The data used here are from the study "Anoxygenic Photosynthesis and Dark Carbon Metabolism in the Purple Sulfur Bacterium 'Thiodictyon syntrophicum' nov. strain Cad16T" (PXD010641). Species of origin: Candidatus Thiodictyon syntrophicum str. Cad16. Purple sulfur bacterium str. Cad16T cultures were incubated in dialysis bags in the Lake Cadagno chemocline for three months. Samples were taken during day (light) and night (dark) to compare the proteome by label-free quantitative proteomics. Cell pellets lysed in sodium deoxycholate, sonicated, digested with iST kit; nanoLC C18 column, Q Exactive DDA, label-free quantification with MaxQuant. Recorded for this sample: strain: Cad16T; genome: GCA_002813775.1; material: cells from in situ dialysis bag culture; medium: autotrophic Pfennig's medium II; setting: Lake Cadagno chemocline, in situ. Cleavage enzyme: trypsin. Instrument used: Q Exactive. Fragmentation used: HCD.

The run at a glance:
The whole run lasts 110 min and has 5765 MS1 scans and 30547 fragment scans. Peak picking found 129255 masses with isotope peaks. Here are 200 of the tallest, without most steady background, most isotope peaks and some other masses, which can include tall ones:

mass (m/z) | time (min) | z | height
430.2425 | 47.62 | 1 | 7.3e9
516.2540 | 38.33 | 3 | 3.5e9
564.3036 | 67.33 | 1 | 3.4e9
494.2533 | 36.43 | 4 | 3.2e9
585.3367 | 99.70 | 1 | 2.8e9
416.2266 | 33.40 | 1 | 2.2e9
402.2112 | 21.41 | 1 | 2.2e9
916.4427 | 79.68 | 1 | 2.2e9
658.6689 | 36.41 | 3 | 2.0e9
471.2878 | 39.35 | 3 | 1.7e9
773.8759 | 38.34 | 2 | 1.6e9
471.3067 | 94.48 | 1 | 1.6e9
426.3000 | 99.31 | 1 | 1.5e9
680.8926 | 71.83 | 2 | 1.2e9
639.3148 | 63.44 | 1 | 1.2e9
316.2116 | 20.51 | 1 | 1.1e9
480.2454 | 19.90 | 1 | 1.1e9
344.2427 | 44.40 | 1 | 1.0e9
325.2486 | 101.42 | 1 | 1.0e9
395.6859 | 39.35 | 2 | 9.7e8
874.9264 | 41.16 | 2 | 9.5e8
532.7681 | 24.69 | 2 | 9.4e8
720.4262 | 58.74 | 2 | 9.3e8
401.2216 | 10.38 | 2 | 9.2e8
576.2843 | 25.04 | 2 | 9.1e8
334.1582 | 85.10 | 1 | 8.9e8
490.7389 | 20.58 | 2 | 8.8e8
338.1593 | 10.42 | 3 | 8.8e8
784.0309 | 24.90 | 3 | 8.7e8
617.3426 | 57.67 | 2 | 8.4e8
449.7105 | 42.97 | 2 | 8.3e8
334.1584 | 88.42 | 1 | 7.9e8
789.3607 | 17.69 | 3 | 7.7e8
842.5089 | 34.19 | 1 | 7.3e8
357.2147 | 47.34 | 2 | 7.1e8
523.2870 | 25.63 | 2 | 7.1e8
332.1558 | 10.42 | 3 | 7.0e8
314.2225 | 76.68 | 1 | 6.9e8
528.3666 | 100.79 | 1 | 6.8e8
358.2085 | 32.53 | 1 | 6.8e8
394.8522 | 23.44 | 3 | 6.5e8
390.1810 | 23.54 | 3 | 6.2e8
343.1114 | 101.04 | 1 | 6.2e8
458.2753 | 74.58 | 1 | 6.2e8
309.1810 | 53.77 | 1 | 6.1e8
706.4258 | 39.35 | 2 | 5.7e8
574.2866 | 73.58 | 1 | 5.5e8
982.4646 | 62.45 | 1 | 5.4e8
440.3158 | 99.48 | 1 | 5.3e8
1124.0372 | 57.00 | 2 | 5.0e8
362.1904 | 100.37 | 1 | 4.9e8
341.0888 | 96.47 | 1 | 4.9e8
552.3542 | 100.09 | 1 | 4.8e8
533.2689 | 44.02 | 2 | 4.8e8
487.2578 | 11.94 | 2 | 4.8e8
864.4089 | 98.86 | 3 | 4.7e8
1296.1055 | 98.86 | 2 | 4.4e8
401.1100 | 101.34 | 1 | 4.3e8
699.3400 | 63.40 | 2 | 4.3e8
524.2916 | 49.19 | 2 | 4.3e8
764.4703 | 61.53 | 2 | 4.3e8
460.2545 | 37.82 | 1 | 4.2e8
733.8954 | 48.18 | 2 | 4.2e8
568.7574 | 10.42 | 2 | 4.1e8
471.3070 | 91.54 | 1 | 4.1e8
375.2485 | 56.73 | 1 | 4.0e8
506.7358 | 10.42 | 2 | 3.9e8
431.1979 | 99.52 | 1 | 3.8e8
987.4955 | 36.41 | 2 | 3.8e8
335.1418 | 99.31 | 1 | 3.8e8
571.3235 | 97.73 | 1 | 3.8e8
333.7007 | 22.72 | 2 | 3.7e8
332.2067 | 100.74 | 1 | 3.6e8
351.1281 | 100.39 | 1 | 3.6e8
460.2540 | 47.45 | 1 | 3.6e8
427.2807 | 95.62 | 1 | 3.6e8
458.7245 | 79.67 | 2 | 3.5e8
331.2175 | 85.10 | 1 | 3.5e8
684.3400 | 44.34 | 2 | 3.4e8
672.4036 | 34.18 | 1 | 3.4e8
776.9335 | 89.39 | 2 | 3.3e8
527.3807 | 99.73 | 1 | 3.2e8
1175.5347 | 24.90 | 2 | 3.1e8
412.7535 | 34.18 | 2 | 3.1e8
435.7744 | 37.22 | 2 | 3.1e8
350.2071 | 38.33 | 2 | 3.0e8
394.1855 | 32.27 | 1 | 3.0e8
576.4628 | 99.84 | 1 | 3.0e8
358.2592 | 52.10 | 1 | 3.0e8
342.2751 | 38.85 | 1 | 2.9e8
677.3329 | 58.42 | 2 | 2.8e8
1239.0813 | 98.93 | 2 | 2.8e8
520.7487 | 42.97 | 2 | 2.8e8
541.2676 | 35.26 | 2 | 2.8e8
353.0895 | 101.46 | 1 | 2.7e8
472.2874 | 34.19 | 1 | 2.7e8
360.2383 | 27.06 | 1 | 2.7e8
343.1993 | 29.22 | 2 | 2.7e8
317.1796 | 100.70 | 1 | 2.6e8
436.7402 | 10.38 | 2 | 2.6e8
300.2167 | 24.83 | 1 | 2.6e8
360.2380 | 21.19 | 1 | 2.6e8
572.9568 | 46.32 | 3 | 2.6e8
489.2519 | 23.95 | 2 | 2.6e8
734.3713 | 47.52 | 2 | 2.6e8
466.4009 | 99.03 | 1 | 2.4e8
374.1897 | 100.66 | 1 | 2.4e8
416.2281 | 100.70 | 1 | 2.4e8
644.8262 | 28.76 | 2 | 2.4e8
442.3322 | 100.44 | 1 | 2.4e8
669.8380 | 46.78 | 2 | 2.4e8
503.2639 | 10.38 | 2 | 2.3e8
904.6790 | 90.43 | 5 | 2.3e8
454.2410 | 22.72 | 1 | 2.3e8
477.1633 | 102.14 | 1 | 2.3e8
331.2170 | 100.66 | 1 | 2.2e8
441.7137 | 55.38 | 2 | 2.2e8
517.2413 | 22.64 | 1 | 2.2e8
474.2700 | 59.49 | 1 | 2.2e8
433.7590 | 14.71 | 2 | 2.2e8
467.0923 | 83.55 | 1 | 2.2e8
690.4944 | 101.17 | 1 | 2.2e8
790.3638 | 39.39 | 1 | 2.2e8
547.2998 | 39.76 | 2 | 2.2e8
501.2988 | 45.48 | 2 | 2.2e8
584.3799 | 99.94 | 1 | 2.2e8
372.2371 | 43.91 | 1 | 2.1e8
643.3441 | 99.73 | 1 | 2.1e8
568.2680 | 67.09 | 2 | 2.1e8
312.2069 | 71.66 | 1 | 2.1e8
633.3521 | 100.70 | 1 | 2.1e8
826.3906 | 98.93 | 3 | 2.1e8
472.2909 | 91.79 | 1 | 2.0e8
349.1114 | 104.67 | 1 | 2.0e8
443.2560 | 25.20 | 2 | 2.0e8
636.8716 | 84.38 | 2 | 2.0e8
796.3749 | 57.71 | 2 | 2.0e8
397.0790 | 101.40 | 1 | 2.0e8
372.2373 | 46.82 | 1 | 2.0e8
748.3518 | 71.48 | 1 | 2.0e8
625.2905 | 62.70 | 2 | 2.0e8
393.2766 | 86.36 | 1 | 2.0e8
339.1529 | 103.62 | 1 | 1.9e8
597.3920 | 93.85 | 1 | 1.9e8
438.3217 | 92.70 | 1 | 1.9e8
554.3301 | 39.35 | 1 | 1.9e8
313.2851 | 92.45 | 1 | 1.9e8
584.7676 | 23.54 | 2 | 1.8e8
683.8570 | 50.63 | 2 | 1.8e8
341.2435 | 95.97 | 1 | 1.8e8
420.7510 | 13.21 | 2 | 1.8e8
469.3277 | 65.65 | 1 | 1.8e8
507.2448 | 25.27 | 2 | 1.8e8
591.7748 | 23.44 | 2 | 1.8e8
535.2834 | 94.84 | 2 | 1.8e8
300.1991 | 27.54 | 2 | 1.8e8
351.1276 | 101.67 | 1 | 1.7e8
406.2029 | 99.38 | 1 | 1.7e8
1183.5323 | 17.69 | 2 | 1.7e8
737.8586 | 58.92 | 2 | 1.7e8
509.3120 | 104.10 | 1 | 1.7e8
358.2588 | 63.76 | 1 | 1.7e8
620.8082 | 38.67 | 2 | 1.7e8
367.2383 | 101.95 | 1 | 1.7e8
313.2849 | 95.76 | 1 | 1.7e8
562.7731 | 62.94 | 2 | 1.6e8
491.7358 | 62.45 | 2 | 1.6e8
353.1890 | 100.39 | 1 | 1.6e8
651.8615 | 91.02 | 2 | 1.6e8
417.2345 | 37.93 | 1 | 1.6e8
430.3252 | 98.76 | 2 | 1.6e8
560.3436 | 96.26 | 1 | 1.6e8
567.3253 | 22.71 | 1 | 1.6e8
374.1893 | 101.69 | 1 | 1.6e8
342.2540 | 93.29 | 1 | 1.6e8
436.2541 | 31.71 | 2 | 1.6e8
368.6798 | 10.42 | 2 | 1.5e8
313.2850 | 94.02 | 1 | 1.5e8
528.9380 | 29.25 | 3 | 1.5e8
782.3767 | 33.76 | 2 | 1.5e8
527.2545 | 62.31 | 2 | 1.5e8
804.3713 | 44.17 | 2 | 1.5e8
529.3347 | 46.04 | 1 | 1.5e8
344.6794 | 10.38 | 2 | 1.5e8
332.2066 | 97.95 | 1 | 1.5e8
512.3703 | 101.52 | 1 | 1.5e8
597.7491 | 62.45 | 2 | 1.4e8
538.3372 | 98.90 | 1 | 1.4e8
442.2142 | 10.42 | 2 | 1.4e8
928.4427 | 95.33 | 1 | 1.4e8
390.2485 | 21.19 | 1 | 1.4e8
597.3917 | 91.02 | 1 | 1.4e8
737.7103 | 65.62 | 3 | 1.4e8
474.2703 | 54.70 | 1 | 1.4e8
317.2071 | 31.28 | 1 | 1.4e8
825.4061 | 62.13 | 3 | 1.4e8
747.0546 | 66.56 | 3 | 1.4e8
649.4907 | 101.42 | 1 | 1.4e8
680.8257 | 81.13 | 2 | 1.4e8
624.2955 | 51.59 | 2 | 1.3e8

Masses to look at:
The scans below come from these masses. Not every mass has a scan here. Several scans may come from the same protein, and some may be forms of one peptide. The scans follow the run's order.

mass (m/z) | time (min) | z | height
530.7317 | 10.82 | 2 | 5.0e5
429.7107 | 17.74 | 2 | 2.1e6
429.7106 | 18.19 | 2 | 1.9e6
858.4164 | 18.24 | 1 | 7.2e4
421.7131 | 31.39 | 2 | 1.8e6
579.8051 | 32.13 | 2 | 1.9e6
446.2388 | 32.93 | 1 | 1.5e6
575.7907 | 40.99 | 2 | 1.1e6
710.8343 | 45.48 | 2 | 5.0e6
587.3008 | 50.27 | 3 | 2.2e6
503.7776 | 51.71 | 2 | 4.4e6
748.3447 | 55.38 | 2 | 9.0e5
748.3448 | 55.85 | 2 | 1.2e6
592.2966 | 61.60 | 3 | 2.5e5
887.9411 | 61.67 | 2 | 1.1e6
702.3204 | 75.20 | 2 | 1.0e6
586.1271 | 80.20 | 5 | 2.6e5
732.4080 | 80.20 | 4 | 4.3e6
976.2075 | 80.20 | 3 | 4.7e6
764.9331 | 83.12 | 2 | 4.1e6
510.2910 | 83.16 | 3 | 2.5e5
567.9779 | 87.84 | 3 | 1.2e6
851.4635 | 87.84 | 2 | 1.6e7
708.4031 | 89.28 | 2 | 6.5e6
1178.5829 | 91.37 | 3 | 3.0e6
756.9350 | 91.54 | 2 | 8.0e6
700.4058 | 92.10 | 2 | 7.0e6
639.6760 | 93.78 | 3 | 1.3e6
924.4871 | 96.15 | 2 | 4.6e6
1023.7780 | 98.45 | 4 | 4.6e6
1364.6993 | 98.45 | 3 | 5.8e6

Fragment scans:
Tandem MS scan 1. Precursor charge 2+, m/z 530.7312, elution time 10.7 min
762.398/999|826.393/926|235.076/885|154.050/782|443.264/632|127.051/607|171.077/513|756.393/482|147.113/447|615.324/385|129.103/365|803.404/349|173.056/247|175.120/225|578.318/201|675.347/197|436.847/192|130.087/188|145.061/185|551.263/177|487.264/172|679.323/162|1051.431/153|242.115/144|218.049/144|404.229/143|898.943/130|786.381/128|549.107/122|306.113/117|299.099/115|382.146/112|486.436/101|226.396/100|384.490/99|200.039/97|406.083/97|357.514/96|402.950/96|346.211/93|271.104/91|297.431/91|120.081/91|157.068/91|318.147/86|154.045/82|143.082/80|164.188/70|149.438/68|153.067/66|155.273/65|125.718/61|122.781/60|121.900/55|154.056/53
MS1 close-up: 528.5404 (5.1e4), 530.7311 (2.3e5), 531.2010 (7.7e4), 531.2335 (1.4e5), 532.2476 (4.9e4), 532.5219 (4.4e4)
Matched peaks: F immonium 120.081, b2-CH4SO+ 171.077, y1+ 175.120, b2+ 235.076, b3-CH4SO+ 318.147, b3+ 382.146, y3+ 404.229, y4-CH4SO+ 487.264, y4+ 551.263, y5-CH4SO+ 615.324, y5+ 679.323, y6-CH4SO+ 762.398, y6+ 826.393
Suggested sequence: SM(+15.99)FQM(+15.99)TQR
Certainty: confident
Other possibilities: -
Source protein: Photosynthetic reaction center cytochrome c subunit (THSYN_31135, A0A2K8UIL7, Candidatus Thiodictyon)

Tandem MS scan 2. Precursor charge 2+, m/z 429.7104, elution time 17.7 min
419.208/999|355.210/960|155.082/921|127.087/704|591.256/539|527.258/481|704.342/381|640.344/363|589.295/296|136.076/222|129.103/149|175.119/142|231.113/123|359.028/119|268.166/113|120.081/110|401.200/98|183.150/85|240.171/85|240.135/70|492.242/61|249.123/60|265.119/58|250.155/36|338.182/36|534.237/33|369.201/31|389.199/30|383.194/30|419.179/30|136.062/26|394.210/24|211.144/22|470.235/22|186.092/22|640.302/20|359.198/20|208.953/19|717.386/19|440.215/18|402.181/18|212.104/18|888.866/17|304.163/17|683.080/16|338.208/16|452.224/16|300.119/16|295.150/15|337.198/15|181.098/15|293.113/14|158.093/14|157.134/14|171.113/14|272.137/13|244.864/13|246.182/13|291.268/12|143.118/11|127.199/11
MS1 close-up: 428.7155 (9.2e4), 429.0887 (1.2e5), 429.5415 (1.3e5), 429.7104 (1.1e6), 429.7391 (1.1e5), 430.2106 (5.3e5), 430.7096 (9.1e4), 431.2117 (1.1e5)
Matched peaks: a2+ 127.087, internal LG-CO 143.118, b2+ 155.082, y1-NH3+ 158.093, internal LG 171.113, y1+ 175.119, internal PL-CO 183.150, internal PL 211.144, a3+ 240.171, b3-H2O+ 250.155, b3+ 268.166, y3-CH4SO+ 355.210, y7-CH4SO++ 369.201, internal PLGD 383.194, y7++ 401.200, y3-NH3+ 402.181, y3+ 419.208, b5+ 440.215, y4-CH4SO+ 470.235, y5-CH4SO+ 527.258, y4+ 534.237, y5+ 591.256, y6-CH4SO+ 640.344, y6+ 704.342
Suggested sequence: GPLGDPM(+15.99)R
Certainty: confident
Other possibilities: -
Source protein: Photosynthetic reaction center cytochrome c subunit (THSYN_31135, A0A2K8UIL7, Candidatus Thiodictyon)

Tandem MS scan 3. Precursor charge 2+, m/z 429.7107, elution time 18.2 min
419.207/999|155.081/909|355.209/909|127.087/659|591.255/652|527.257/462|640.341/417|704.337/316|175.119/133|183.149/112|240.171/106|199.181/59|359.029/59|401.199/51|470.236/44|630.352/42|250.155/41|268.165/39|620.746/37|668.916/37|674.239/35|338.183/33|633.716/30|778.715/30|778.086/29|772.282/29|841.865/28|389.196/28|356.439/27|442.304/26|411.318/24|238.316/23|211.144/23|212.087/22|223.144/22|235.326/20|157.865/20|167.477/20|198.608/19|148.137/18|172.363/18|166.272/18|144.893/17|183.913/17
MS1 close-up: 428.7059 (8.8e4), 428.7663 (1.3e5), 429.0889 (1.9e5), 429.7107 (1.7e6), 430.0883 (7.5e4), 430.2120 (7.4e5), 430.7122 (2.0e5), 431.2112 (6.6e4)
The same precursor as scan 2. Recurring here: scan 2's b2+, b3+, y1+, y3+, y5+, y6+ and y7++.
Matched peaks: a2+ 127.087, b2+ 155.081, y1+ 175.119, internal PL-CO 183.149, internal PL 211.144, a3+ 240.171, b3-H2O+ 250.155, b3+ 268.165, y3-CH4SO+ 355.209, y7++ 401.199, y3+ 419.207, y4-CH4SO+ 470.236, y5-CH4SO+ 527.257, y5+ 591.255, y6-CH4SO+ 640.341, y6+ 704.337
Suggested sequence: GPLGDPM(+15.99)R
Certainty: confident
Other possibilities: -
Source protein: Photosynthetic reaction center cytochrome c subunit (THSYN_31135, A0A2K8UIL7, Candidatus Thiodictyon)

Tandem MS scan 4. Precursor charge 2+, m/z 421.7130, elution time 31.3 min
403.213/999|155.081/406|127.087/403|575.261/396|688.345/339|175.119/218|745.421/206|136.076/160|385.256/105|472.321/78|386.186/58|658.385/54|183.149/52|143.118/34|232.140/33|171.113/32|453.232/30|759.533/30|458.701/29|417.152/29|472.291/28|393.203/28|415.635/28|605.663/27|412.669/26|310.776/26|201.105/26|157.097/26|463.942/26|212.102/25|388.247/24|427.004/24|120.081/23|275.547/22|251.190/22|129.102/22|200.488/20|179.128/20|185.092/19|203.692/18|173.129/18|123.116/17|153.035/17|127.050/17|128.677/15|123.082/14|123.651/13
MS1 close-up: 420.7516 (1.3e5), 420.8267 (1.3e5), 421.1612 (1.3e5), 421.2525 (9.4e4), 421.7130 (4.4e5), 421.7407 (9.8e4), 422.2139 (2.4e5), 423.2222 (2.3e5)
Relative to scan 2, this peptide measures about 15.99 Da lighter. Shared peaks include that scan's b2+ and y1+. Shifted by that mass, divided by the ion's charge: scan 2's y3+ to 403.213, y5+ to 575.261, y6+ to 688.345, y7++ to 393.203.
Matched peaks: a2+ 127.087, internal LG-CO 143.118, b2+ 155.081, internal LG 171.113, y1+ 175.119, y3-NH3+ 386.186, y7++ 393.203, y3+ 403.213, y5+ 575.261, y6+ 688.345
Suggested sequence: GPLGDPMR
Certainty: confident
Other possibilities: -
Source protein: Photosynthetic reaction center cytochrome c subunit (THSYN_31135, A0A2K8UIL7, Candidatus Thiodictyon)

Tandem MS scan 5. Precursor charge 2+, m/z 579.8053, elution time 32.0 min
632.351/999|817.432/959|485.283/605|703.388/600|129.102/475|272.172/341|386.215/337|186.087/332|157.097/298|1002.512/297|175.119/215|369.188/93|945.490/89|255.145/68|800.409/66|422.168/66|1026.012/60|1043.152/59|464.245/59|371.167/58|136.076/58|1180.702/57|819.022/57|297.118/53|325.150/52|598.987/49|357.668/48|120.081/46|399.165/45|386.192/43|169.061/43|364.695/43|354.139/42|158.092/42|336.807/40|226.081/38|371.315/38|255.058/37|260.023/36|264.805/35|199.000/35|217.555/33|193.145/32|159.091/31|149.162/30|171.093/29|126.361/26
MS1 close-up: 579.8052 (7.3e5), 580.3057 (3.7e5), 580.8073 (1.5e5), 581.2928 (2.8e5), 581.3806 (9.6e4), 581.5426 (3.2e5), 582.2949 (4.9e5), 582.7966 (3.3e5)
Matched peaks: F immonium 120.081, a2+ 129.102, b2+ 157.097, y1-NH3+ 158.092, y1+ 175.119, internal GQ 186.087, y2-NH3+ 255.145, y2+ 272.172, b4-NH3+ 325.150, y3-NH3+ 369.188, internal GQNA 371.167, y3+ 386.215, y4+ 485.283, y5+ 632.351, y6+ 703.388, y7-NH3+ 800.409, y7+ 817.432, y8+ 945.490, y9+ 1002.512
Suggested sequence: GVGQNAFVNPR
Certainty: confident
Other possibilities: -
Source protein: Photosynthetic reaction center cytochrome c subunit (THSYN_31135, A0A2K8UIL7, Candidatus Thiodictyon)

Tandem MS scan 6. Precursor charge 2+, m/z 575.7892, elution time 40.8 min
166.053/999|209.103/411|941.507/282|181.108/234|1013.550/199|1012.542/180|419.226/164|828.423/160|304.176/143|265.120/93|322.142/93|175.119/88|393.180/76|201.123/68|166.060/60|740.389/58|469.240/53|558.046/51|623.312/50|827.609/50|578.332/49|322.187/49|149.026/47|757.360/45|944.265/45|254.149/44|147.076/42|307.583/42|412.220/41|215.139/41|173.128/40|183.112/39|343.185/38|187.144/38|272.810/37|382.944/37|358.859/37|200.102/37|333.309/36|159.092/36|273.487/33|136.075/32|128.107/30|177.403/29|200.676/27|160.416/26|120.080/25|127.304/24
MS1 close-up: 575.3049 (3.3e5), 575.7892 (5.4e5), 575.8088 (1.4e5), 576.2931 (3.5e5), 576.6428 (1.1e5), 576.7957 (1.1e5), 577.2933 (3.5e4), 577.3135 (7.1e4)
Matched peaks: y1+ 166.053, a2+ 173.128, b2-H2O+ 183.112, internal AAG 200.102, b2+ 201.123, b3-H2O+ 254.149, y2+ 265.120, y3+ 322.142, y4+ 393.180, b5-H2O+ 469.240, b8-H2O+ 740.389
Suggested sequence: VTAQSVTAAGVM(+15.99)
Certainty: likely
Other possibilities: -
Source protein: Photosynthetic reaction center cytochrome c subunit (THSYN_31135, A0A2K8UIL7, Candidatus Thiodictyon), if the peptide is right

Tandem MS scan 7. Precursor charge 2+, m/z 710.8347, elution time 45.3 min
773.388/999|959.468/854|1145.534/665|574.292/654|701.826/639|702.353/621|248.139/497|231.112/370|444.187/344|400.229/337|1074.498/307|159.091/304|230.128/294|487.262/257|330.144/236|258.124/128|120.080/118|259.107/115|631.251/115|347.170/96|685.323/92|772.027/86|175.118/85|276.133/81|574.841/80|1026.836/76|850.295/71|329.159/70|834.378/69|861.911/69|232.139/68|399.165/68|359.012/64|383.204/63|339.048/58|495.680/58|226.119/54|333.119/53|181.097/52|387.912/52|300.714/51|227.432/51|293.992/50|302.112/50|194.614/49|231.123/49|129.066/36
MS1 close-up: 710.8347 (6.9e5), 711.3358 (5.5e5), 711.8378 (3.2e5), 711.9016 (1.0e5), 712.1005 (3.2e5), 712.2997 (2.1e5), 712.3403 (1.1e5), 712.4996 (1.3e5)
Matched peaks: F immonium 120.080, W immonium 159.091, y1+ 175.118, internal PQ 226.119, a2+ 248.139, b2-H2O+ 258.124, b2-NH3+ 259.107, b2+ 276.133, internal DW 302.112, b3-H2O+ 329.159, b3-NH3+ 330.144, b3+ 347.170, y3-NH3+ 383.204, y3+ 400.229, b4-H2O+ 444.187, y4+ 487.262, y5+ 574.292, b5-NH3+ 631.251, y6-NH3+ 685.323, p-H2O++ 701.826, y6+ 702.353, y7+ 773.388, y8+ 959.468, y9+ 1074.498, y10+ 1145.534
Suggested sequence: QFADWAQSSPQR
Certainty: confident
Other possibilities: -
Source protein: Photosynthetic reaction center cytochrome c subunit (THSYN_31135, A0A2K8UIL7, Candidatus Thiodictyon)

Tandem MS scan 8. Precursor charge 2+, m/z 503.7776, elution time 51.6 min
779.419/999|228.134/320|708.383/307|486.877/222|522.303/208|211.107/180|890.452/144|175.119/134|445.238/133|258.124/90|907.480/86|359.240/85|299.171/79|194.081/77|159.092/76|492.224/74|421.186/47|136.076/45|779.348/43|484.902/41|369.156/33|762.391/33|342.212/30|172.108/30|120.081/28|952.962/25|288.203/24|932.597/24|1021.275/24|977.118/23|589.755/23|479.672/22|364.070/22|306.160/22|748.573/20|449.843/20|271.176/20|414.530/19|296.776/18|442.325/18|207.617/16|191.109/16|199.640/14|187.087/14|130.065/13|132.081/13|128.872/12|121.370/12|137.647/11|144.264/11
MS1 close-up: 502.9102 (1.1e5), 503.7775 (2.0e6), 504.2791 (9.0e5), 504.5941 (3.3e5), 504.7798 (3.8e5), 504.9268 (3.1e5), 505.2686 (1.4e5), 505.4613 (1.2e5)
Matched peaks: Y immonium 136.076, W immonium 159.092, y1+ 175.119, b2-NH3+ 211.107, b2+ 228.134, internal AW 258.124, a3+ 271.176, y2+ 288.203, b3+ 299.171, y3-NH3+ 342.212, y3+ 359.240, internal AWY 421.186, internal AWYA 492.224, y4+ 522.303, y5+ 708.383, y6-NH3+ 762.391, y6+ 779.419, y7-NH3+ 890.452, y7+ 907.480
Suggested sequence: VQAWYAIR
Certainty: confident
Other possibilities: -
Source protein: Photosynthetic reaction center cytochrome c subunit (THSYN_31135, A0A2K8UIL7, Candidatus Thiodictyon)

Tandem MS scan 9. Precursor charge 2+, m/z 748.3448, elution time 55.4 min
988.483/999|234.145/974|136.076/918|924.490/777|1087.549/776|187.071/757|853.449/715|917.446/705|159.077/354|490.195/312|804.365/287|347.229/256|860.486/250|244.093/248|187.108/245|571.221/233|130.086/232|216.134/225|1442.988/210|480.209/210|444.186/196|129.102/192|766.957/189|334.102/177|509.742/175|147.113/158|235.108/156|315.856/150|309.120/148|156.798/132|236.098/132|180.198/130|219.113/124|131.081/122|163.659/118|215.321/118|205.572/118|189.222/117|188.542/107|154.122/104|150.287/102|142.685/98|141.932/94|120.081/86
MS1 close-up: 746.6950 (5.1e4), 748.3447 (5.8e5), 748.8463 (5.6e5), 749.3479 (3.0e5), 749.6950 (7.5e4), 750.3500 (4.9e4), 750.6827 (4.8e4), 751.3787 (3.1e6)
Matched peaks: y1-H2O+ 129.102, y1-NH3+ 130.086, Y immonium 136.076, y1+ 147.113, a2+ 159.077, b2+ 187.071, y2-H2O+ 216.134, y2+ 234.145, internal YA 235.108, b3+ 244.093, y3+ 347.229, b5-H2O+ 490.195, internal LM(+15.99)M(+15.99)Y 571.221, y6+ 804.365, y7-CH4SO+ 853.449, y7+ 917.446, y8-CH4SO+ 924.490, y8+ 988.483, y9-CH4SO+ 1087.549
Suggested sequence: GEGTYALM(+15.99)M(+15.99)YISK
Certainty: confident
Other possibilities: -
Source protein: Photosynthetic reaction center cytochrome c subunit (THSYN_31135, A0A2K8UIL7, Candidatus Thiodictyon)

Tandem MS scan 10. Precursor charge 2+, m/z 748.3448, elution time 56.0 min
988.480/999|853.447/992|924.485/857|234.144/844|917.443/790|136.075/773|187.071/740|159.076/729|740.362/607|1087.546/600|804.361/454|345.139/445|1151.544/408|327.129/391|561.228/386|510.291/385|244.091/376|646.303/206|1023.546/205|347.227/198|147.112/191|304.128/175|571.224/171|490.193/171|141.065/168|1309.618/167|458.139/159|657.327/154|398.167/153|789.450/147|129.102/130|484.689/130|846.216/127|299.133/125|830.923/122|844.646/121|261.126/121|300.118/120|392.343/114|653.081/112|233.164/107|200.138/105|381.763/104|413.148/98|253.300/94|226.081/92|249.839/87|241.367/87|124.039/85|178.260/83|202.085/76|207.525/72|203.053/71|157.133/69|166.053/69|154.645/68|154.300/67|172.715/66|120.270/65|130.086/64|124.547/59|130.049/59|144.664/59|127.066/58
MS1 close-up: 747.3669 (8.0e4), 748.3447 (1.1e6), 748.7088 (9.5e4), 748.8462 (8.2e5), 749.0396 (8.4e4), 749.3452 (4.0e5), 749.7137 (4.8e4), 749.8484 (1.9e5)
The same precursor as scan 9. Recurring here: that scan's b2+, b3+, y1+, y2+, y3+, y6+, y7+ and y8+.
Matched peaks: y1-H2O+ 129.102, y1-NH3+ 130.086, Y immonium 136.075, y1+ 147.112, a2+ 159.076, b2+ 187.071, b3-H2O+ 226.081, y2+ 234.144, b3+ 244.091, internal LM(+15.99) 261.126, b4-H2O+ 327.129, b4+ 345.139, y3+ 347.227, internal M(+15.99)M(+15.99)Y 458.139, b5-H2O+ 490.193, y4+ 510.291, b6-H2O+ 561.228, internal LM(+15.99)M(+15.99)Y 571.224, y11-H2O++ 646.303, y5+ 657.327, y6-CH4SO+ 740.362, y6+ 804.361, y7-CH4SO+ 853.447, y7+ 917.443, y8-CH4SO+ 924.485, y8+ 988.480, y9-CH4SO+ 1087.546, y9+ 1151.544, y11+ 1309.618
Suggested sequence: GEGTYALM(+15.99)M(+15.99)YISK
Certainty: confident
Other possibilities: -
Source protein: Photosynthetic reaction center cytochrome c subunit (THSYN_31135, A0A2K8UIL7, Candidatus Thiodictyon)

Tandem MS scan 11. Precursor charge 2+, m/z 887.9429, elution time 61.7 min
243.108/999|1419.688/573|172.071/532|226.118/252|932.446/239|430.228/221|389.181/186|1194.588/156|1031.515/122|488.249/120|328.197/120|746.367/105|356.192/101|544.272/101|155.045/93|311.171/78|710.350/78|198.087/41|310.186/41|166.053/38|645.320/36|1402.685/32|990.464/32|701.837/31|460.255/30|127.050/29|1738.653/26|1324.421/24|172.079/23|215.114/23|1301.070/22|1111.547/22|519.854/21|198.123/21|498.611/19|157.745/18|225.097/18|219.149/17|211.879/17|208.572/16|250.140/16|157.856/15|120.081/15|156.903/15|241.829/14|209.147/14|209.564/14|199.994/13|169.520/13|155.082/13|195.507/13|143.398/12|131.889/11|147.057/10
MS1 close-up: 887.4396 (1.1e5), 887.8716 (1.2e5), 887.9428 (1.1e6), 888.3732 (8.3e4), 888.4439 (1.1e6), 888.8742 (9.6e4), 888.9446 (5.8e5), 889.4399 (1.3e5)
Matched peaks: b2-NH3+ 155.045, internal PG 155.082, b2+ 172.071, internal PQ-CO 198.123, a3+ 215.114, b3-H2O+ 225.097, internal PQ 226.118, b3+ 243.108, a4+ 328.197, b4+ 356.192, internal PQY 389.181, y4+ 430.228, internal PQYV 488.249, y5+ 544.272, y6+ 645.320, y12-NH3++ 701.837, y12++ 710.350, y7+ 746.367, y8+ 932.446, y9+ 1031.515, y10+ 1194.588, y12+ 1419.688
Suggested sequence: GNAIPQYVWTTNPGEK
Certainty: confident
Other possibilities: -
Source protein: Photosynthetic reaction center cytochrome c subunit (THSYN_31135, A0A2K8UIL7, Candidatus Thiodictyon)

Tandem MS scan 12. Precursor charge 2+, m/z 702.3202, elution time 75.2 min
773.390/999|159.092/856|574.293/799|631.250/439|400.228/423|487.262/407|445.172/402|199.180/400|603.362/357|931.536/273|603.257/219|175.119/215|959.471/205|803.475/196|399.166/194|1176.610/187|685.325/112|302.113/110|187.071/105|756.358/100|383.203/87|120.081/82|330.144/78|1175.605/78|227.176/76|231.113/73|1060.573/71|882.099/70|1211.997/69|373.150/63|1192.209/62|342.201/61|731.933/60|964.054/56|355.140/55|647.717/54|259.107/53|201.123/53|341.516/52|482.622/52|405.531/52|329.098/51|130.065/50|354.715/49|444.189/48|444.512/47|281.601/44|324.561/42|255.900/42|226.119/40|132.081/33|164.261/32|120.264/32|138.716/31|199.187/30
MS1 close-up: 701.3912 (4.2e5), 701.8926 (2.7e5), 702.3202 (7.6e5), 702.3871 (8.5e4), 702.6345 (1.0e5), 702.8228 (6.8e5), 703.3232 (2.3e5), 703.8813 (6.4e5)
Compared with scan 7, the neutral mass is about 17.03 Da lighter. Shared peaks include scan 7's y1+, y3+, y4+, y5+, y7+ and y8+. Moved by the same mass: scan 7's b2+ to 259.107, b3+ to 330.144.
Matched peaks: F immonium 120.081, W immonium 159.092, y1+ 175.119, internal AD 187.071, internal PQ 226.119, a2+ 231.113, b2+ 259.107, internal DW 302.113, b3+ 330.144, internal ADW 373.150, y3-NH3+ 383.203, y3+ 400.228, internal ADWA 444.189, b4+ 445.172, y4+ 487.262, y5+ 574.293, a5+ 603.257, b5+ 631.250, y6-NH3+ 685.325, y7-NH3+ 756.358, y7+ 773.390, y8+ 959.471
Suggested sequence: (-17.03)-QFADWAQSSPQR
Certainty: confident
Other possibilities: -
Source protein: Photosynthetic reaction center cytochrome c subunit (THSYN_31135, A0A2K8UIL7, Candidatus Thiodictyon)

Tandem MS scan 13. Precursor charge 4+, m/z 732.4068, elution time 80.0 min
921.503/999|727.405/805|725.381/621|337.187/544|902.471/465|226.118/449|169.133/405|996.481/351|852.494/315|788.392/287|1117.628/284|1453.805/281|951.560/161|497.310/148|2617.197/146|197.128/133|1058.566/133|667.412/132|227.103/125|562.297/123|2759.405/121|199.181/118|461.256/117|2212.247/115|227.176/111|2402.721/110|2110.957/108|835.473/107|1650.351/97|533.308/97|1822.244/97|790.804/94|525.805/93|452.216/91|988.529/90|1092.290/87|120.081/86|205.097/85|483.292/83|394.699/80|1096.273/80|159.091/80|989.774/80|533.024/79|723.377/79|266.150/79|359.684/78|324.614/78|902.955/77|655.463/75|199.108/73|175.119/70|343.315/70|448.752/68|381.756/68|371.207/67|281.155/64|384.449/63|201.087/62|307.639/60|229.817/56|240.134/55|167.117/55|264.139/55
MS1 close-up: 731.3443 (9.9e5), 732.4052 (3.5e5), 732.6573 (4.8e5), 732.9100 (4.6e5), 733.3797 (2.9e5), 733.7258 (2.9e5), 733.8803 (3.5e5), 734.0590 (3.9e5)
Matched peaks: internal PV-CO 169.133, internal PV 197.128, internal PE-CO 199.108, a2+ 199.181, internal PQ 226.118, internal PE 227.103, b2+ 227.176, internal PAA 240.134, internal PPA 266.150, internal PPAA 337.187, internal PEPQ 452.216, y9++ 461.256, b5+ 497.310, internal PPAAPV 533.308, internal PQPPAA 562.297, b7+ 667.412, y7+ 725.381, y15++ 727.405, b9-NH3+ 835.473, b9+ 852.494, y9+ 921.503, b10+ 951.560, y20++ 988.529, y11+ 1117.628, y15+ 1453.805
Suggested sequence: ILAAQVAANVAPEPQPPAAPVPVTAGSVYK
Certainty: probable
Other possibilities: -
Source protein: Photosynthetic reaction center cytochrome c subunit (THSYN_31135, A0A2K8UIL7, Candidatus Thiodictyon)

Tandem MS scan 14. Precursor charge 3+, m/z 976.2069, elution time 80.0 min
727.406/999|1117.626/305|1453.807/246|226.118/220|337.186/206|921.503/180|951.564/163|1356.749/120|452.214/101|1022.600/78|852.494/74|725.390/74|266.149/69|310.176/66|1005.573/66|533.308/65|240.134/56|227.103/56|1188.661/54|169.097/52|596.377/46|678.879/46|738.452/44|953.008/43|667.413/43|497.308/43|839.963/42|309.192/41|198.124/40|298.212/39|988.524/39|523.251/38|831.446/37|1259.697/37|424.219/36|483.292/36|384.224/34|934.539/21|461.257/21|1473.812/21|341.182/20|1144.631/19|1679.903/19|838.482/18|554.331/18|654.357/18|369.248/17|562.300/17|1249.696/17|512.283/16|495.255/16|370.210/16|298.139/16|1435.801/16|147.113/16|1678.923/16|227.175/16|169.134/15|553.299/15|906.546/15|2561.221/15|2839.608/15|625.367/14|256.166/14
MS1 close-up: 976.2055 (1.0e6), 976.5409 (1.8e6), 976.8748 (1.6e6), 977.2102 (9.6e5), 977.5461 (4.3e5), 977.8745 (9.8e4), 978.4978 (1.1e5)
Same neutral mass as scan 13, at another charge and at about the same time. The peaks in common include that scan's b10+, y7+, y9+, y9++, y11+, y15+, y15++ and y20++.
Matched peaks: y1+ 147.113, internal AP 169.097, internal PQ-CO 198.124, internal PQ 226.118, internal PE 227.103, b2+ 227.175, internal PAA 240.134, internal LAA 256.166, internal PPA 266.149, internal APE 298.139, b3+ 298.212, y2+ 310.176, internal PPAA 337.186, b4+ 369.248, internal AAQV 370.210, internal LAAQ 384.224, internal PEPQ 452.214, y9++ 461.257, b5+ 497.308, internal PPAAPV 533.308, y5+ 553.299, internal PQPPAA 562.300, b6+ 596.377, b7+ 667.413, y14++ 678.879, y7+ 725.390, y15++ 727.406, b8+ 738.452, y17-NH3++ 831.446, y17++ 839.963, b9+ 852.494, y9+ 921.503, b10-NH3+ 934.539, b10+ 951.564, y19++ 953.008, y20++ 988.524, b11-NH3+ 1005.573, b11+ 1022.600, y11+ 1117.626, y12+ 1188.661, y13+ 1259.697, y14+ 1356.749, y15-H2O+ 1435.801, y15+ 1453.807, b15+ 1473.812, y17+ 1678.923
Suggested sequence: ILAAQVAANVAPEPQPPAAPVPVTAGSVYK
Certainty: confident
Other possibilities: -
Source protein: Photosynthetic reaction center cytochrome c subunit (THSYN_31135, A0A2K8UIL7, Candidatus Thiodictyon)

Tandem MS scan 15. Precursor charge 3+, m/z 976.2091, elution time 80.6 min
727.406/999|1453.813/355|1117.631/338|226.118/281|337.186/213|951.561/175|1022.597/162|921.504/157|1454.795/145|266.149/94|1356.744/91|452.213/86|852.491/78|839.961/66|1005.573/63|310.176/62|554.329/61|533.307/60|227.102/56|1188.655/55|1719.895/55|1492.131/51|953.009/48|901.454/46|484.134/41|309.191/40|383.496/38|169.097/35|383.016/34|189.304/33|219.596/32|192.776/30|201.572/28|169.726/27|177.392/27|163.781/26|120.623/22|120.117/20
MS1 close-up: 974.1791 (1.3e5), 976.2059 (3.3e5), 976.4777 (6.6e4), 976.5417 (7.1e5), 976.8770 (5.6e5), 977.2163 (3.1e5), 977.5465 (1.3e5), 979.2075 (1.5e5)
Same precursor as scan 14. The peaks in common include that scan's y9+, y11+, y12+, y14+, y15+, y15++, y17++ and y19++.
Matched peaks: internal AP 169.097, internal PQ 226.118, internal PE 227.102, internal PPA 266.149, y2+ 310.176, internal PPAA 337.186, internal PEPQ 452.213, internal PPAAPV 533.307, y15++ 727.406, y17++ 839.961, b9+ 852.491, y9+ 921.504, b10+ 951.561, y19++ 953.009, b11-NH3+ 1005.573, b11+ 1022.597, y11+ 1117.631, y12+ 1188.655, y14+ 1356.744, y15+ 1453.813
Suggested sequence: ILAAQVAANVAPEPQPPAAPVPVTAGSVYK
Certainty: probable
Other possibilities: -
Source protein: Photosynthetic reaction center cytochrome c subunit (THSYN_31135, A0A2K8UIL7, Candidatus Thiodictyon)

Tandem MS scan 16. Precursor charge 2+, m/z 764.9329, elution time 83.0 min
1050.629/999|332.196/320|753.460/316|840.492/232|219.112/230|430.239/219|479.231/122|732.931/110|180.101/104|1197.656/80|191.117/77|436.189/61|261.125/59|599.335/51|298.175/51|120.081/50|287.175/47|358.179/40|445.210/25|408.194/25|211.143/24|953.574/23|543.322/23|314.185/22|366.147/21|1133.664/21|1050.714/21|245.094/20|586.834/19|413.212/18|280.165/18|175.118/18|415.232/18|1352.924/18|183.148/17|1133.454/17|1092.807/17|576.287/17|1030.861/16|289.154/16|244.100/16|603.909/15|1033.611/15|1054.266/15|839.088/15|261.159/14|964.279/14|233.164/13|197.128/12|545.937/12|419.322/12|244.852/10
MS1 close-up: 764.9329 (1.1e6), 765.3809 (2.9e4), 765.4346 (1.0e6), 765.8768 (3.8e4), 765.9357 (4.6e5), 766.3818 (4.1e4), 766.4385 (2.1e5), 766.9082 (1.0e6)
Matched peaks: F immonium 120.081, y1+ 175.118, internal PL-CO 183.148, a2+ 191.117, internal PL 211.143, b2+ 219.112, internal FI-CO 233.164, internal M(+15.99)P 245.094, internal IM(+15.99) 261.125, internal FI 261.159, internal PLS-H2O 280.165, internal PLS 298.175, b3-H2O+ 314.185, b3+ 332.196, internal IM(+15.99)P 358.179, internal FIM(+15.99) 408.194, y4-NH3+ 413.212, b4-CH4SO+ 415.232, y4+ 430.239, internal M(+15.99)PLS 445.210, b4+ 479.231, y5+ 543.322, b5+ 576.287, y11++ 599.335, p-CH4SO++ 732.931, y7+ 753.460, y8+ 840.492, y9+ 953.574, y10-NH3+ 1033.611, y10+ 1050.629, y11-CH4SO+ 1133.664, y11+ 1197.656
Suggested sequence: AFIM(+15.99)PLSPILPASR
Certainty: confident
Other possibilities: -
Source protein: Photosynthetic reaction center cytochrome c subunit (THSYN_31135, A0A2K8UIL7, Candidatus Thiodictyon)

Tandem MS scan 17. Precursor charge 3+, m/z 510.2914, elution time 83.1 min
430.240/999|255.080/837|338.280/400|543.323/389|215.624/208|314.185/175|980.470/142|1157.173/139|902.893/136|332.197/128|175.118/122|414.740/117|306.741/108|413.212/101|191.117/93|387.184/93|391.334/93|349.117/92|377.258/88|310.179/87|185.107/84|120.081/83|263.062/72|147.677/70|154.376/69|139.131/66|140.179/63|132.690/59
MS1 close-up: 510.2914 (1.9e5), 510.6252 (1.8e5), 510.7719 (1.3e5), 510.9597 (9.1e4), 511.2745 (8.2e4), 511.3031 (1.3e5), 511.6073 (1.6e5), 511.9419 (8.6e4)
Same neutral mass as scan 16, at another charge and at about the same time. Shared peaks include scan 16's b3+, y1+, y4+ and y5+.
Matched peaks: F immonium 120.081, y1+ 175.118, a2+ 191.117, y4++ 215.624, b3-H2O+ 314.185, b3+ 332.197, y4-NH3+ 413.212, y4+ 430.240, y5+ 543.323
Suggested sequence: AFIM(+15.99)PLSPILPASR
Certainty: probable
Other possibilities: -
Source protein: Photosynthetic reaction center cytochrome c subunit (THSYN_31135, A0A2K8UIL7, Candidatus Thiodictyon)

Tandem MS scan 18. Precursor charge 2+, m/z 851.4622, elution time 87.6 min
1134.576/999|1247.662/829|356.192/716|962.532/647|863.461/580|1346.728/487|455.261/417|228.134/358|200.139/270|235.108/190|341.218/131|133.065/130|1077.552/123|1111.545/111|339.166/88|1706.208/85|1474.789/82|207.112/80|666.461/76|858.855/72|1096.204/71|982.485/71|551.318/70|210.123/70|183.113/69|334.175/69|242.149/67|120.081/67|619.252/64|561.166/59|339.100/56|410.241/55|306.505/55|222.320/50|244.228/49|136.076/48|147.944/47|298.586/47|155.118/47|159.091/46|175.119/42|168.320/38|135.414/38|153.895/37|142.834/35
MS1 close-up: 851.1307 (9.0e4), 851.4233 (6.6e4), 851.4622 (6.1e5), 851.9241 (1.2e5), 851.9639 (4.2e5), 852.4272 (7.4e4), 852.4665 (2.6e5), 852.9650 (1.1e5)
Matched peaks: F immonium 120.081, y1+ 175.119, a2+ 200.139, b2-H2O+ 210.123, b2+ 228.134, internal LQ 242.149, b3-NH3+ 339.166, internal LQV 341.218, b3+ 356.192, b4+ 455.261, b5-NH3+ 551.318, y7+ 863.461, y8+ 962.532, y9+ 1077.552, y10+ 1134.576, y11+ 1247.662, y12+ 1346.728, y13+ 1474.789
Suggested sequence: NLQVLGDVPITEFTR
Certainty: confident
Other possibilities: -
Source protein: Photosynthetic reaction center cytochrome c subunit (THSYN_31135, A0A2K8UIL7, Candidatus Thiodictyon)

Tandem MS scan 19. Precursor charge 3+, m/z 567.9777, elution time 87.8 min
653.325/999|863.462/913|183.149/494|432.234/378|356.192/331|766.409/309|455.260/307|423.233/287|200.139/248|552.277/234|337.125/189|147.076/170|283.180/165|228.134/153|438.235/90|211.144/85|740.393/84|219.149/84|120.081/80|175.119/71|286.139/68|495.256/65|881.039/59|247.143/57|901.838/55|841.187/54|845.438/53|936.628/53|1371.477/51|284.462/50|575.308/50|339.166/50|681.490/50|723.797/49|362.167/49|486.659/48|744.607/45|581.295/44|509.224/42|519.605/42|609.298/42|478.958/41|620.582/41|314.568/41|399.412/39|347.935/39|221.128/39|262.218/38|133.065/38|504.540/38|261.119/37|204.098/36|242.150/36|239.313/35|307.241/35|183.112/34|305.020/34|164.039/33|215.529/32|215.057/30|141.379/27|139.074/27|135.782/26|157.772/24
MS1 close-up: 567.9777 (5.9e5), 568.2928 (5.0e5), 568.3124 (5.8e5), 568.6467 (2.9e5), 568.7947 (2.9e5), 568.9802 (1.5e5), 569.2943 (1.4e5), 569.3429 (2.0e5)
Same neutral mass as scan 18, at another charge and at about the same time. The peaks in common include scan 18's b2+, b3+, b4+, y1+ and y7+.
Matched peaks: F immonium 120.081, y1+ 175.119, internal PI-CO 183.149, a2+ 200.139, internal PI 211.144, b2+ 228.134, internal LQ 242.150, internal LGD 286.139, b3-NH3+ 339.166, b3+ 356.192, y3+ 423.233, y7++ 432.234, b4-NH3+ 438.235, b4+ 455.260, y4+ 552.277, y5+ 653.325, b7+ 740.393, y6+ 766.409, y7+ 863.462
Suggested sequence: NLQVLGDVPITEFTR
Certainty: confident
Other possibilities: -
Source protein: Photosynthetic reaction center cytochrome c subunit (THSYN_31135, A0A2K8UIL7, Candidatus Thiodictyon)

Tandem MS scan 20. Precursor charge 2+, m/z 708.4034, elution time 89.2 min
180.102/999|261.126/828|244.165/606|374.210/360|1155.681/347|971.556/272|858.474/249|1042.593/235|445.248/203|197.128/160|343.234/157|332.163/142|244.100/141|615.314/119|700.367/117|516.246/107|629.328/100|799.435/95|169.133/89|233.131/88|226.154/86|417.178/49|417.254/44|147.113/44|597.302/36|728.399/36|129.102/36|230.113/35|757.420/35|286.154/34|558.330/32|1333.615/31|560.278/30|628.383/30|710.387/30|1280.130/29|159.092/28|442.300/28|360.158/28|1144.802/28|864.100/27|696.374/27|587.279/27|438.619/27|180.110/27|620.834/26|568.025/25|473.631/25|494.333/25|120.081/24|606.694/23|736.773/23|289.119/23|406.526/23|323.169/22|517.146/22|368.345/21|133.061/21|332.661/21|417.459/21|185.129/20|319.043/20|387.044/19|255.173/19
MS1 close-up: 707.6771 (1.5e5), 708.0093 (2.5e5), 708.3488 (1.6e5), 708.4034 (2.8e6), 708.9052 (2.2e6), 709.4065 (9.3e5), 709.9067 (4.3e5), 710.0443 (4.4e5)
Matched peaks: y1-H2O+ 129.102, y1+ 147.113, W immonium 159.092, internal LA 185.129, b2-CH4SO+ 197.128, y2-H2O+ 226.154, a2+ 233.131, y2+ 244.165, b2+ 261.126, internal WV 286.154, internal M(+15.99)LA 332.163, y3+ 343.234, b3+ 374.210, internal TEW 417.178, a4+ 417.254, y4+ 442.300, b4+ 445.248, b5-CH4SO+ 494.333, internal TEWV 516.246, b5+ 558.330, y5+ 628.383, y6+ 757.420, y7+ 858.474, y8+ 971.556, y9+ 1042.593, y10+ 1155.681
Suggested sequence: LM(+15.99)LAITEWVVPK
Certainty: confident
Other possibilities: -
Source protein: Photosynthetic reaction center cytochrome c subunit (THSYN_31135, A0A2K8UIL7, Candidatus Thiodictyon)

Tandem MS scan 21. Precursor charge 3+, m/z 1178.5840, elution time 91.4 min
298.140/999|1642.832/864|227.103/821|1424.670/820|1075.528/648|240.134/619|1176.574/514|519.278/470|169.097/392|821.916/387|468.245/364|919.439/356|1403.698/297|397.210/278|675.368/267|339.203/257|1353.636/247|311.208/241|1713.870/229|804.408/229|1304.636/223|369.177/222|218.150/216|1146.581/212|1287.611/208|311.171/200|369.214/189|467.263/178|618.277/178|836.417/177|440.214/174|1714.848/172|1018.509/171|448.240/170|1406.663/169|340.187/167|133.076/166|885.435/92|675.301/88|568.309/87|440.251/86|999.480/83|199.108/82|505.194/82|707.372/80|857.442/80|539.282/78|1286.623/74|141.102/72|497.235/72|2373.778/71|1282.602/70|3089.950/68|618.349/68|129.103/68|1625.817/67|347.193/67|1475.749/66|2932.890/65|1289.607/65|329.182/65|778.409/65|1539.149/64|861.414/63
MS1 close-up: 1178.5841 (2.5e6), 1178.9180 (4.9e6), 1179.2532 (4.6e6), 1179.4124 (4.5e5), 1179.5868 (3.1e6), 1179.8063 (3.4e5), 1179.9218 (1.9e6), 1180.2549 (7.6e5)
Matched peaks: y1-H2O+ 129.103, internal PA-CO 141.102, internal PA 169.097, internal PE-CO 199.108, y2+ 218.150, internal PE 227.103, internal PAA 240.134, internal APE 298.140, internal PAAA 311.171, y3-H2O+ 329.182, internal AVAP 339.203, internal PEL 340.187, y3+ 347.193, internal AAPE 369.177, internal PELG 397.210, internal PLND 440.214, y4+ 448.240, internal PAAVQ 467.263, internal PEAVA 468.245, b4+ 505.194, y5+ 519.278, internal PAAVQT 568.309, b5+ 618.277, y6+ 618.349, b6+ 675.301, y7+ 675.368, y8+ 804.408, y17++ 821.916, y18++ 857.442, b8+ 885.435, y9+ 919.439, b9+ 999.480, y10+ 1018.509, y11+ 1075.528, y12+ 1176.574, b12+ 1282.602, y13-H2O+ 1286.623, y13-NH3+ 1287.611, y13+ 1304.636, b13+ 1353.636, y14+ 1403.698, b14-H2O+ 1406.663, b14+ 1424.670, y17-NH3+ 1625.817, y17+ 1642.832, y18+ 1713.870
Suggested sequence: DYPELGPLNDPAAAPEAVAPAAVQTGVDEGVATEAK
Certainty: confident
Other possibilities: -
Source protein: Photosynthetic reaction center cytochrome c subunit (THSYN_31135, A0A2K8UIL7, Candidatus Thiodictyon)

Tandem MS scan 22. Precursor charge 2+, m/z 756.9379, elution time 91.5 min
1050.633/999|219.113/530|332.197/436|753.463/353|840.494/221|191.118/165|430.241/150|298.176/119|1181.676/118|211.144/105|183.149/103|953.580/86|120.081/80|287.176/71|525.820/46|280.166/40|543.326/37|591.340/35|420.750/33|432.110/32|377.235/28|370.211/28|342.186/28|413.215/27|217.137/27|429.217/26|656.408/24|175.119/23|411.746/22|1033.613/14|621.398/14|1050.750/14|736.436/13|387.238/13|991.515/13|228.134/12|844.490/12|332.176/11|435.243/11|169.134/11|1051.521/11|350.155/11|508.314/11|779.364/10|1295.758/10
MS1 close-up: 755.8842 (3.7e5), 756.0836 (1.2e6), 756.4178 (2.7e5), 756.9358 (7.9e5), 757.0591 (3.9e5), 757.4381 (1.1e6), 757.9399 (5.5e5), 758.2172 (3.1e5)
Relative to scan 16, this peptide measures about 15.99 Da lighter. Shared peaks include that scan's b3+, y1+, y4+, y5+, y7+, y8+, y9+ and y10+. Shifted by that mass, divided by the ion's charge: that scan's y11+ to 1181.676, y11++ to 591.340.
Matched peaks: F immonium 120.081, y1+ 175.119, internal PL-CO 183.149, a2+ 191.118, internal PL 211.144, b2+ 219.113, internal PLS-H2O 280.166, internal PLS 298.176, b3+ 332.197, internal IMP 342.186, y7++ 377.235, y8-H2O++ 411.746, y4-NH3+ 413.215, y8++ 420.750, internal MPLS 429.217, y4+ 430.241, internal PLSPI 508.314, y10++ 525.820, y5+ 543.326, y11++ 591.340, internal PLSPIL 621.398, y6+ 656.408, y7-NH3+ 736.436, y7+ 753.463, y8+ 840.494, y9+ 953.580, y10-NH3+ 1033.613, y10+ 1050.633, y11+ 1181.676
Suggested sequence: AFIMPLSPILPASR
Certainty: confident
Other possibilities: -
Source protein: Photosynthetic reaction center cytochrome c subunit (THSYN_31135, A0A2K8UIL7, Candidatus Thiodictyon)

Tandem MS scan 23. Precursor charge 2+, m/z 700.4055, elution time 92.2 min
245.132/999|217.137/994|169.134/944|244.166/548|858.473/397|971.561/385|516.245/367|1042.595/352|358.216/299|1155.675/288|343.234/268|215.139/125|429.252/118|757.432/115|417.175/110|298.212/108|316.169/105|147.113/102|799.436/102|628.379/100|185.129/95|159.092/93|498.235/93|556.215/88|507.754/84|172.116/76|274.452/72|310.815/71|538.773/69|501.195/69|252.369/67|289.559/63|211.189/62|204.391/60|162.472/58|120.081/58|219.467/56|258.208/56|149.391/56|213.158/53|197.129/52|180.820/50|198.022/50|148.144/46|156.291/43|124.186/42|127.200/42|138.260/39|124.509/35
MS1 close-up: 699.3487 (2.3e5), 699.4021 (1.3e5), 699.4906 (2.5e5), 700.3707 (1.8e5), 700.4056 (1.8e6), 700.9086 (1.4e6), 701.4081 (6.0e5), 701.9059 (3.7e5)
Compared with scan 20, this peptide measures about 16.00 Da lighter. Recurring here: that scan's y2+, y3+, y5+, y6+, y7+, y8+, y9+ and y10+. Moved by the same mass: that scan's b2+ to 245.132, b3+ to 358.216, b4+ to 429.252.
Matched peaks: y1+ 147.113, W immonium 159.092, internal VP-CO 169.134, internal LA 185.129, internal VP 197.129, internal IT 215.139, a2+ 217.137, y2+ 244.166, b2+ 245.132, internal LAI 298.212, internal MLA 316.169, y3+ 343.234, b3+ 358.216, internal TEW 417.175, b4+ 429.252, internal TEWV 516.245, y5+ 628.379, y6+ 757.432, y7+ 858.473, y8+ 971.561, y9+ 1042.595, y10+ 1155.675
Suggested sequence: LMLAITEWVVPK
Certainty: confident
Other possibilities: -
Source protein: Photosynthetic reaction center cytochrome c subunit (THSYN_31135, A0A2K8UIL7, Candidatus Thiodictyon)

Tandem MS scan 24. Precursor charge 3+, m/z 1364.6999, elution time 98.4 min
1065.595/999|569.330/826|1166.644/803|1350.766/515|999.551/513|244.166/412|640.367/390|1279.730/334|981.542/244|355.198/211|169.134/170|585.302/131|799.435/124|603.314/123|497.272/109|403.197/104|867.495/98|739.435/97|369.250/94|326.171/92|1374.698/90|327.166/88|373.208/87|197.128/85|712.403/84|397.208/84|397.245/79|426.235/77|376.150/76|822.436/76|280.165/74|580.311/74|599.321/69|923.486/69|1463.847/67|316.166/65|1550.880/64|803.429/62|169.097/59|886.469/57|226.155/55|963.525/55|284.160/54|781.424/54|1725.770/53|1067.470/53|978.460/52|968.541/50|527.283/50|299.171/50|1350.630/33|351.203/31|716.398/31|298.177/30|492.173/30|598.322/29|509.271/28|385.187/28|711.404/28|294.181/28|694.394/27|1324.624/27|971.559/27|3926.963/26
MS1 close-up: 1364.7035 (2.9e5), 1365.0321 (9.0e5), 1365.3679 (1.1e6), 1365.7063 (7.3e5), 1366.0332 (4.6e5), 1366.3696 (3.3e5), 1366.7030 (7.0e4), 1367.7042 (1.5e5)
Matched peaks: internal PA 169.097, internal PV-CO 169.134, internal PV 197.128, y2-H2O+ 226.155, y2+ 244.166, b3-H2O+ 280.165, internal SPV 284.160, internal PVP 294.181, b3+ 298.177, internal GAVA 299.171, internal PAF 316.166, internal DPL 326.171, internal PTGA 327.166, y3-H2O+ 355.198, a4+ 369.250, y3+ 373.208, internal PYD 376.150, internal APVE 397.208, b4+ 397.245, internal PAFS 403.197, internal PTGAV 426.235, internal FDND 492.173, internal PTGAVA 497.272, y5+ 569.330, internal PVPAFS 599.321, internal PAFSSL 603.314, y6+ 640.367, b7-H2O+ 694.394, b7+ 712.403, y7+ 739.435, b8-H2O+ 781.424, b8+ 799.435, y9+ 867.495, b9+ 886.469, y10+ 968.541, a10+ 971.559, b10-H2O+ 981.542, b10+ 999.551, y11+ 1065.595, y12+ 1166.644, y13+ 1279.730, y14+ 1350.766, b13+ 1374.698, y15+ 1463.847, y16+ 1550.880
Suggested sequence: LSPVPAFSSLPYDPLTTYFDNDTSIAITPTGAVAPVEPK
Certainty: confident
Other possibilities: -
Source protein: Photosynthetic reaction center cytochrome c subunit (THSYN_31135, A0A2K8UIL7, Candidatus Thiodictyon)

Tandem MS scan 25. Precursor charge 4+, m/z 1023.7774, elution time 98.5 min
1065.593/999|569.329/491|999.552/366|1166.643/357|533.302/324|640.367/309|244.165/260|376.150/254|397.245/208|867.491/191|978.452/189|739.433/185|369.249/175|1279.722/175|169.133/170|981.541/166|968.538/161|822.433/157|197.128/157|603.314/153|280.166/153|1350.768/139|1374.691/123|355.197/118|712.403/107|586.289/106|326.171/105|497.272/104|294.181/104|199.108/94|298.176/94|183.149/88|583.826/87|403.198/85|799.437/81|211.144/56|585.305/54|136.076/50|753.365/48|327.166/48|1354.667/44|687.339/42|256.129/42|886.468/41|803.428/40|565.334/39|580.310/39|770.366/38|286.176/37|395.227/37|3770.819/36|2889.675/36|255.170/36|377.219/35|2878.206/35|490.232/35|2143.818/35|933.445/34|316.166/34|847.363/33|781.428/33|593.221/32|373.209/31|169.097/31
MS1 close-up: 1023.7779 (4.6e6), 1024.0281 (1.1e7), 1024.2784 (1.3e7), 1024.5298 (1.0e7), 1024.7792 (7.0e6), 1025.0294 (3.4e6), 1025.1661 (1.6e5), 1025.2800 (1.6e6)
Same neutral mass as scan 24, in a different charge state and at about the same time. The peaks in common include scan 24's y6+, y7+, y9+, y10+, y11+, y12+, y13+ and y14+.
Matched peaks: Y immonium 136.076, internal PA 169.097, internal PV-CO 169.133, internal LP-CO 183.149, internal PV 197.128, internal TP 199.108, internal LP 211.144, y2+ 244.165, internal PTG 256.129, b3-H2O+ 280.166, internal AIT 286.176, internal PVP 294.181, b3+ 298.176, internal PAF 316.166, internal DPL 326.171, internal PTGA 327.166, y3-H2O+ 355.197, a4+ 369.249, y3+ 373.209, internal PYD 376.150, b4+ 397.245, internal PAFS 403.198, internal PAFSS 490.232, internal PTGAVA 497.272, y11++ 533.302, b6+ 565.334, y5+ 569.329, y12++ 583.826, internal PYDPL 586.289, internal PAFSSL 603.314, y6+ 640.367, internal PYDPLT 687.339, b7+ 712.403, y7+ 739.433, b8-H2O+ 781.428, b8+ 799.437, y9+ 867.491, b9+ 886.468, y10+ 968.538, b10-H2O+ 981.541, b10+ 999.552, y11+ 1065.593, y12+ 1166.643, y13+ 1279.722, y14+ 1350.768, b13+ 1374.691
Suggested sequence: LSPVPAFSSLPYDPLTTYFDNDTSIAITPTGAVAPVEPK
Certainty: confident
Other possibilities: -
Source protein: Photosynthetic reaction center cytochrome c subunit (THSYN_31135, A0A2K8UIL7, Candidatus Thiodictyon)

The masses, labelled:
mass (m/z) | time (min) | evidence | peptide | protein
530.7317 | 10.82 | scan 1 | SM(+15.99)FQM(+15.99)TQR | Photosynthetic reaction center cytochrome c subunit (A0A2K8UIL7)
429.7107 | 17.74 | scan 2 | GPLGDPM(+15.99)R | Photosynthetic reaction center cytochrome c subunit (A0A2K8UIL7)
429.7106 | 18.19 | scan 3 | GPLGDPM(+15.99)R | Photosynthetic reaction center cytochrome c subunit (A0A2K8UIL7)
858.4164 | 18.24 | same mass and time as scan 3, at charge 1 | GPLGDPM(+15.99)R | Photosynthetic reaction center cytochrome c subunit (A0A2K8UIL7)
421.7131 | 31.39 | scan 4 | GPLGDPMR | Photosynthetic reaction center cytochrome c subunit (A0A2K8UIL7)
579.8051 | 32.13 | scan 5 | GVGQNAFVNPR | Photosynthetic reaction center cytochrome c subunit (A0A2K8UIL7)
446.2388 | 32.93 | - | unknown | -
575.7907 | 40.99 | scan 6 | VTAQSVTAAGVM(+15.99) (uncertain) | Photosynthetic reaction center cytochrome c subunit (A0A2K8UIL7), if the peptide is right
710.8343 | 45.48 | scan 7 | QFADWAQSSPQR | Photosynthetic reaction center cytochrome c subunit (A0A2K8UIL7)
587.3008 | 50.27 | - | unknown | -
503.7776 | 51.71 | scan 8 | VQAWYAIR | Photosynthetic reaction center cytochrome c subunit (A0A2K8UIL7)
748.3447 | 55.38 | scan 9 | GEGTYALM(+15.99)M(+15.99)YISK | Photosynthetic reaction center cytochrome c subunit (A0A2K8UIL7)
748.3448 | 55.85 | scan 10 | GEGTYALM(+15.99)M(+15.99)YISK | Photosynthetic reaction center cytochrome c subunit (A0A2K8UIL7)
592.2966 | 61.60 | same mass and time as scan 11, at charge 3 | GNAIPQYVWTTNPGEK | Photosynthetic reaction center cytochrome c subunit (A0A2K8UIL7)
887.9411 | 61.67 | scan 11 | GNAIPQYVWTTNPGEK | Photosynthetic reaction center cytochrome c subunit (A0A2K8UIL7)
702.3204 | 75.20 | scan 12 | (-17.03)-QFADWAQSSPQR | Photosynthetic reaction center cytochrome c subunit (A0A2K8UIL7)
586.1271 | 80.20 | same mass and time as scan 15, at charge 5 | ILAAQVAANVAPEPQPPAAPVPVTAGSVYK | Photosynthetic reaction center cytochrome c subunit (A0A2K8UIL7)
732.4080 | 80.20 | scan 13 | ILAAQVAANVAPEPQPPAAPVPVTAGSVYK | Photosynthetic reaction center cytochrome c subunit (A0A2K8UIL7)
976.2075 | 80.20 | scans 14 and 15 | ILAAQVAANVAPEPQPPAAPVPVTAGSVYK | Photosynthetic reaction center cytochrome c subunit (A0A2K8UIL7)
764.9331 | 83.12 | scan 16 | AFIM(+15.99)PLSPILPASR | Photosynthetic reaction center cytochrome c subunit (A0A2K8UIL7)
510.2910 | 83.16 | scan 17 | AFIM(+15.99)PLSPILPASR | Photosynthetic reaction center cytochrome c subunit (A0A2K8UIL7)
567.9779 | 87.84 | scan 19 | NLQVLGDVPITEFTR | Photosynthetic reaction center cytochrome c subunit (A0A2K8UIL7)
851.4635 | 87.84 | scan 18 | NLQVLGDVPITEFTR | Photosynthetic reaction center cytochrome c subunit (A0A2K8UIL7)
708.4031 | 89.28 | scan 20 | LM(+15.99)LAITEWVVPK | Photosynthetic reaction center cytochrome c subunit (A0A2K8UIL7)
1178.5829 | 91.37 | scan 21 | DYPELGPLNDPAAAPEAVAPAAVQTGVDEGVATEAK | Photosynthetic reaction center cytochrome c subunit (A0A2K8UIL7)
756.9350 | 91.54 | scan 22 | AFIMPLSPILPASR | Photosynthetic reaction center cytochrome c subunit (A0A2K8UIL7)
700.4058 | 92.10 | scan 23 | LMLAITEWVVPK | Photosynthetic reaction center cytochrome c subunit (A0A2K8UIL7)
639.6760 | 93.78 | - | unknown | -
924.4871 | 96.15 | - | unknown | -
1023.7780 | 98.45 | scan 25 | LSPVPAFSSLPYDPLTTYFDNDTSIAITPTGAVAPVEPK | Photosynthetic reaction center cytochrome c subunit (A0A2K8UIL7)
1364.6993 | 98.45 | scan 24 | LSPVPAFSSLPYDPLTTYFDNDTSIAITPTGAVAPVEPK | Photosynthetic reaction center cytochrome c subunit (A0A2K8UIL7)

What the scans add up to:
- Scans 1, 2, 3, 4, 5, 7, 8, 9, 10, 11, 12, 13, 14, 15, 16, 17, 18, 19, 20, 21, 22, 23, 24 and 25: 13 peptides of Photosynthetic reaction center cytochrome c subunit (THSYN_31135, A0A2K8UIL7, Candidatus Thiodictyon). These scans cover residues 41-108, 139-146, 168-183, 196-234, 241-253, 267-286, 294-307, 309-316 and 338-373 of its 385 residues. Scan 6 may belong here too.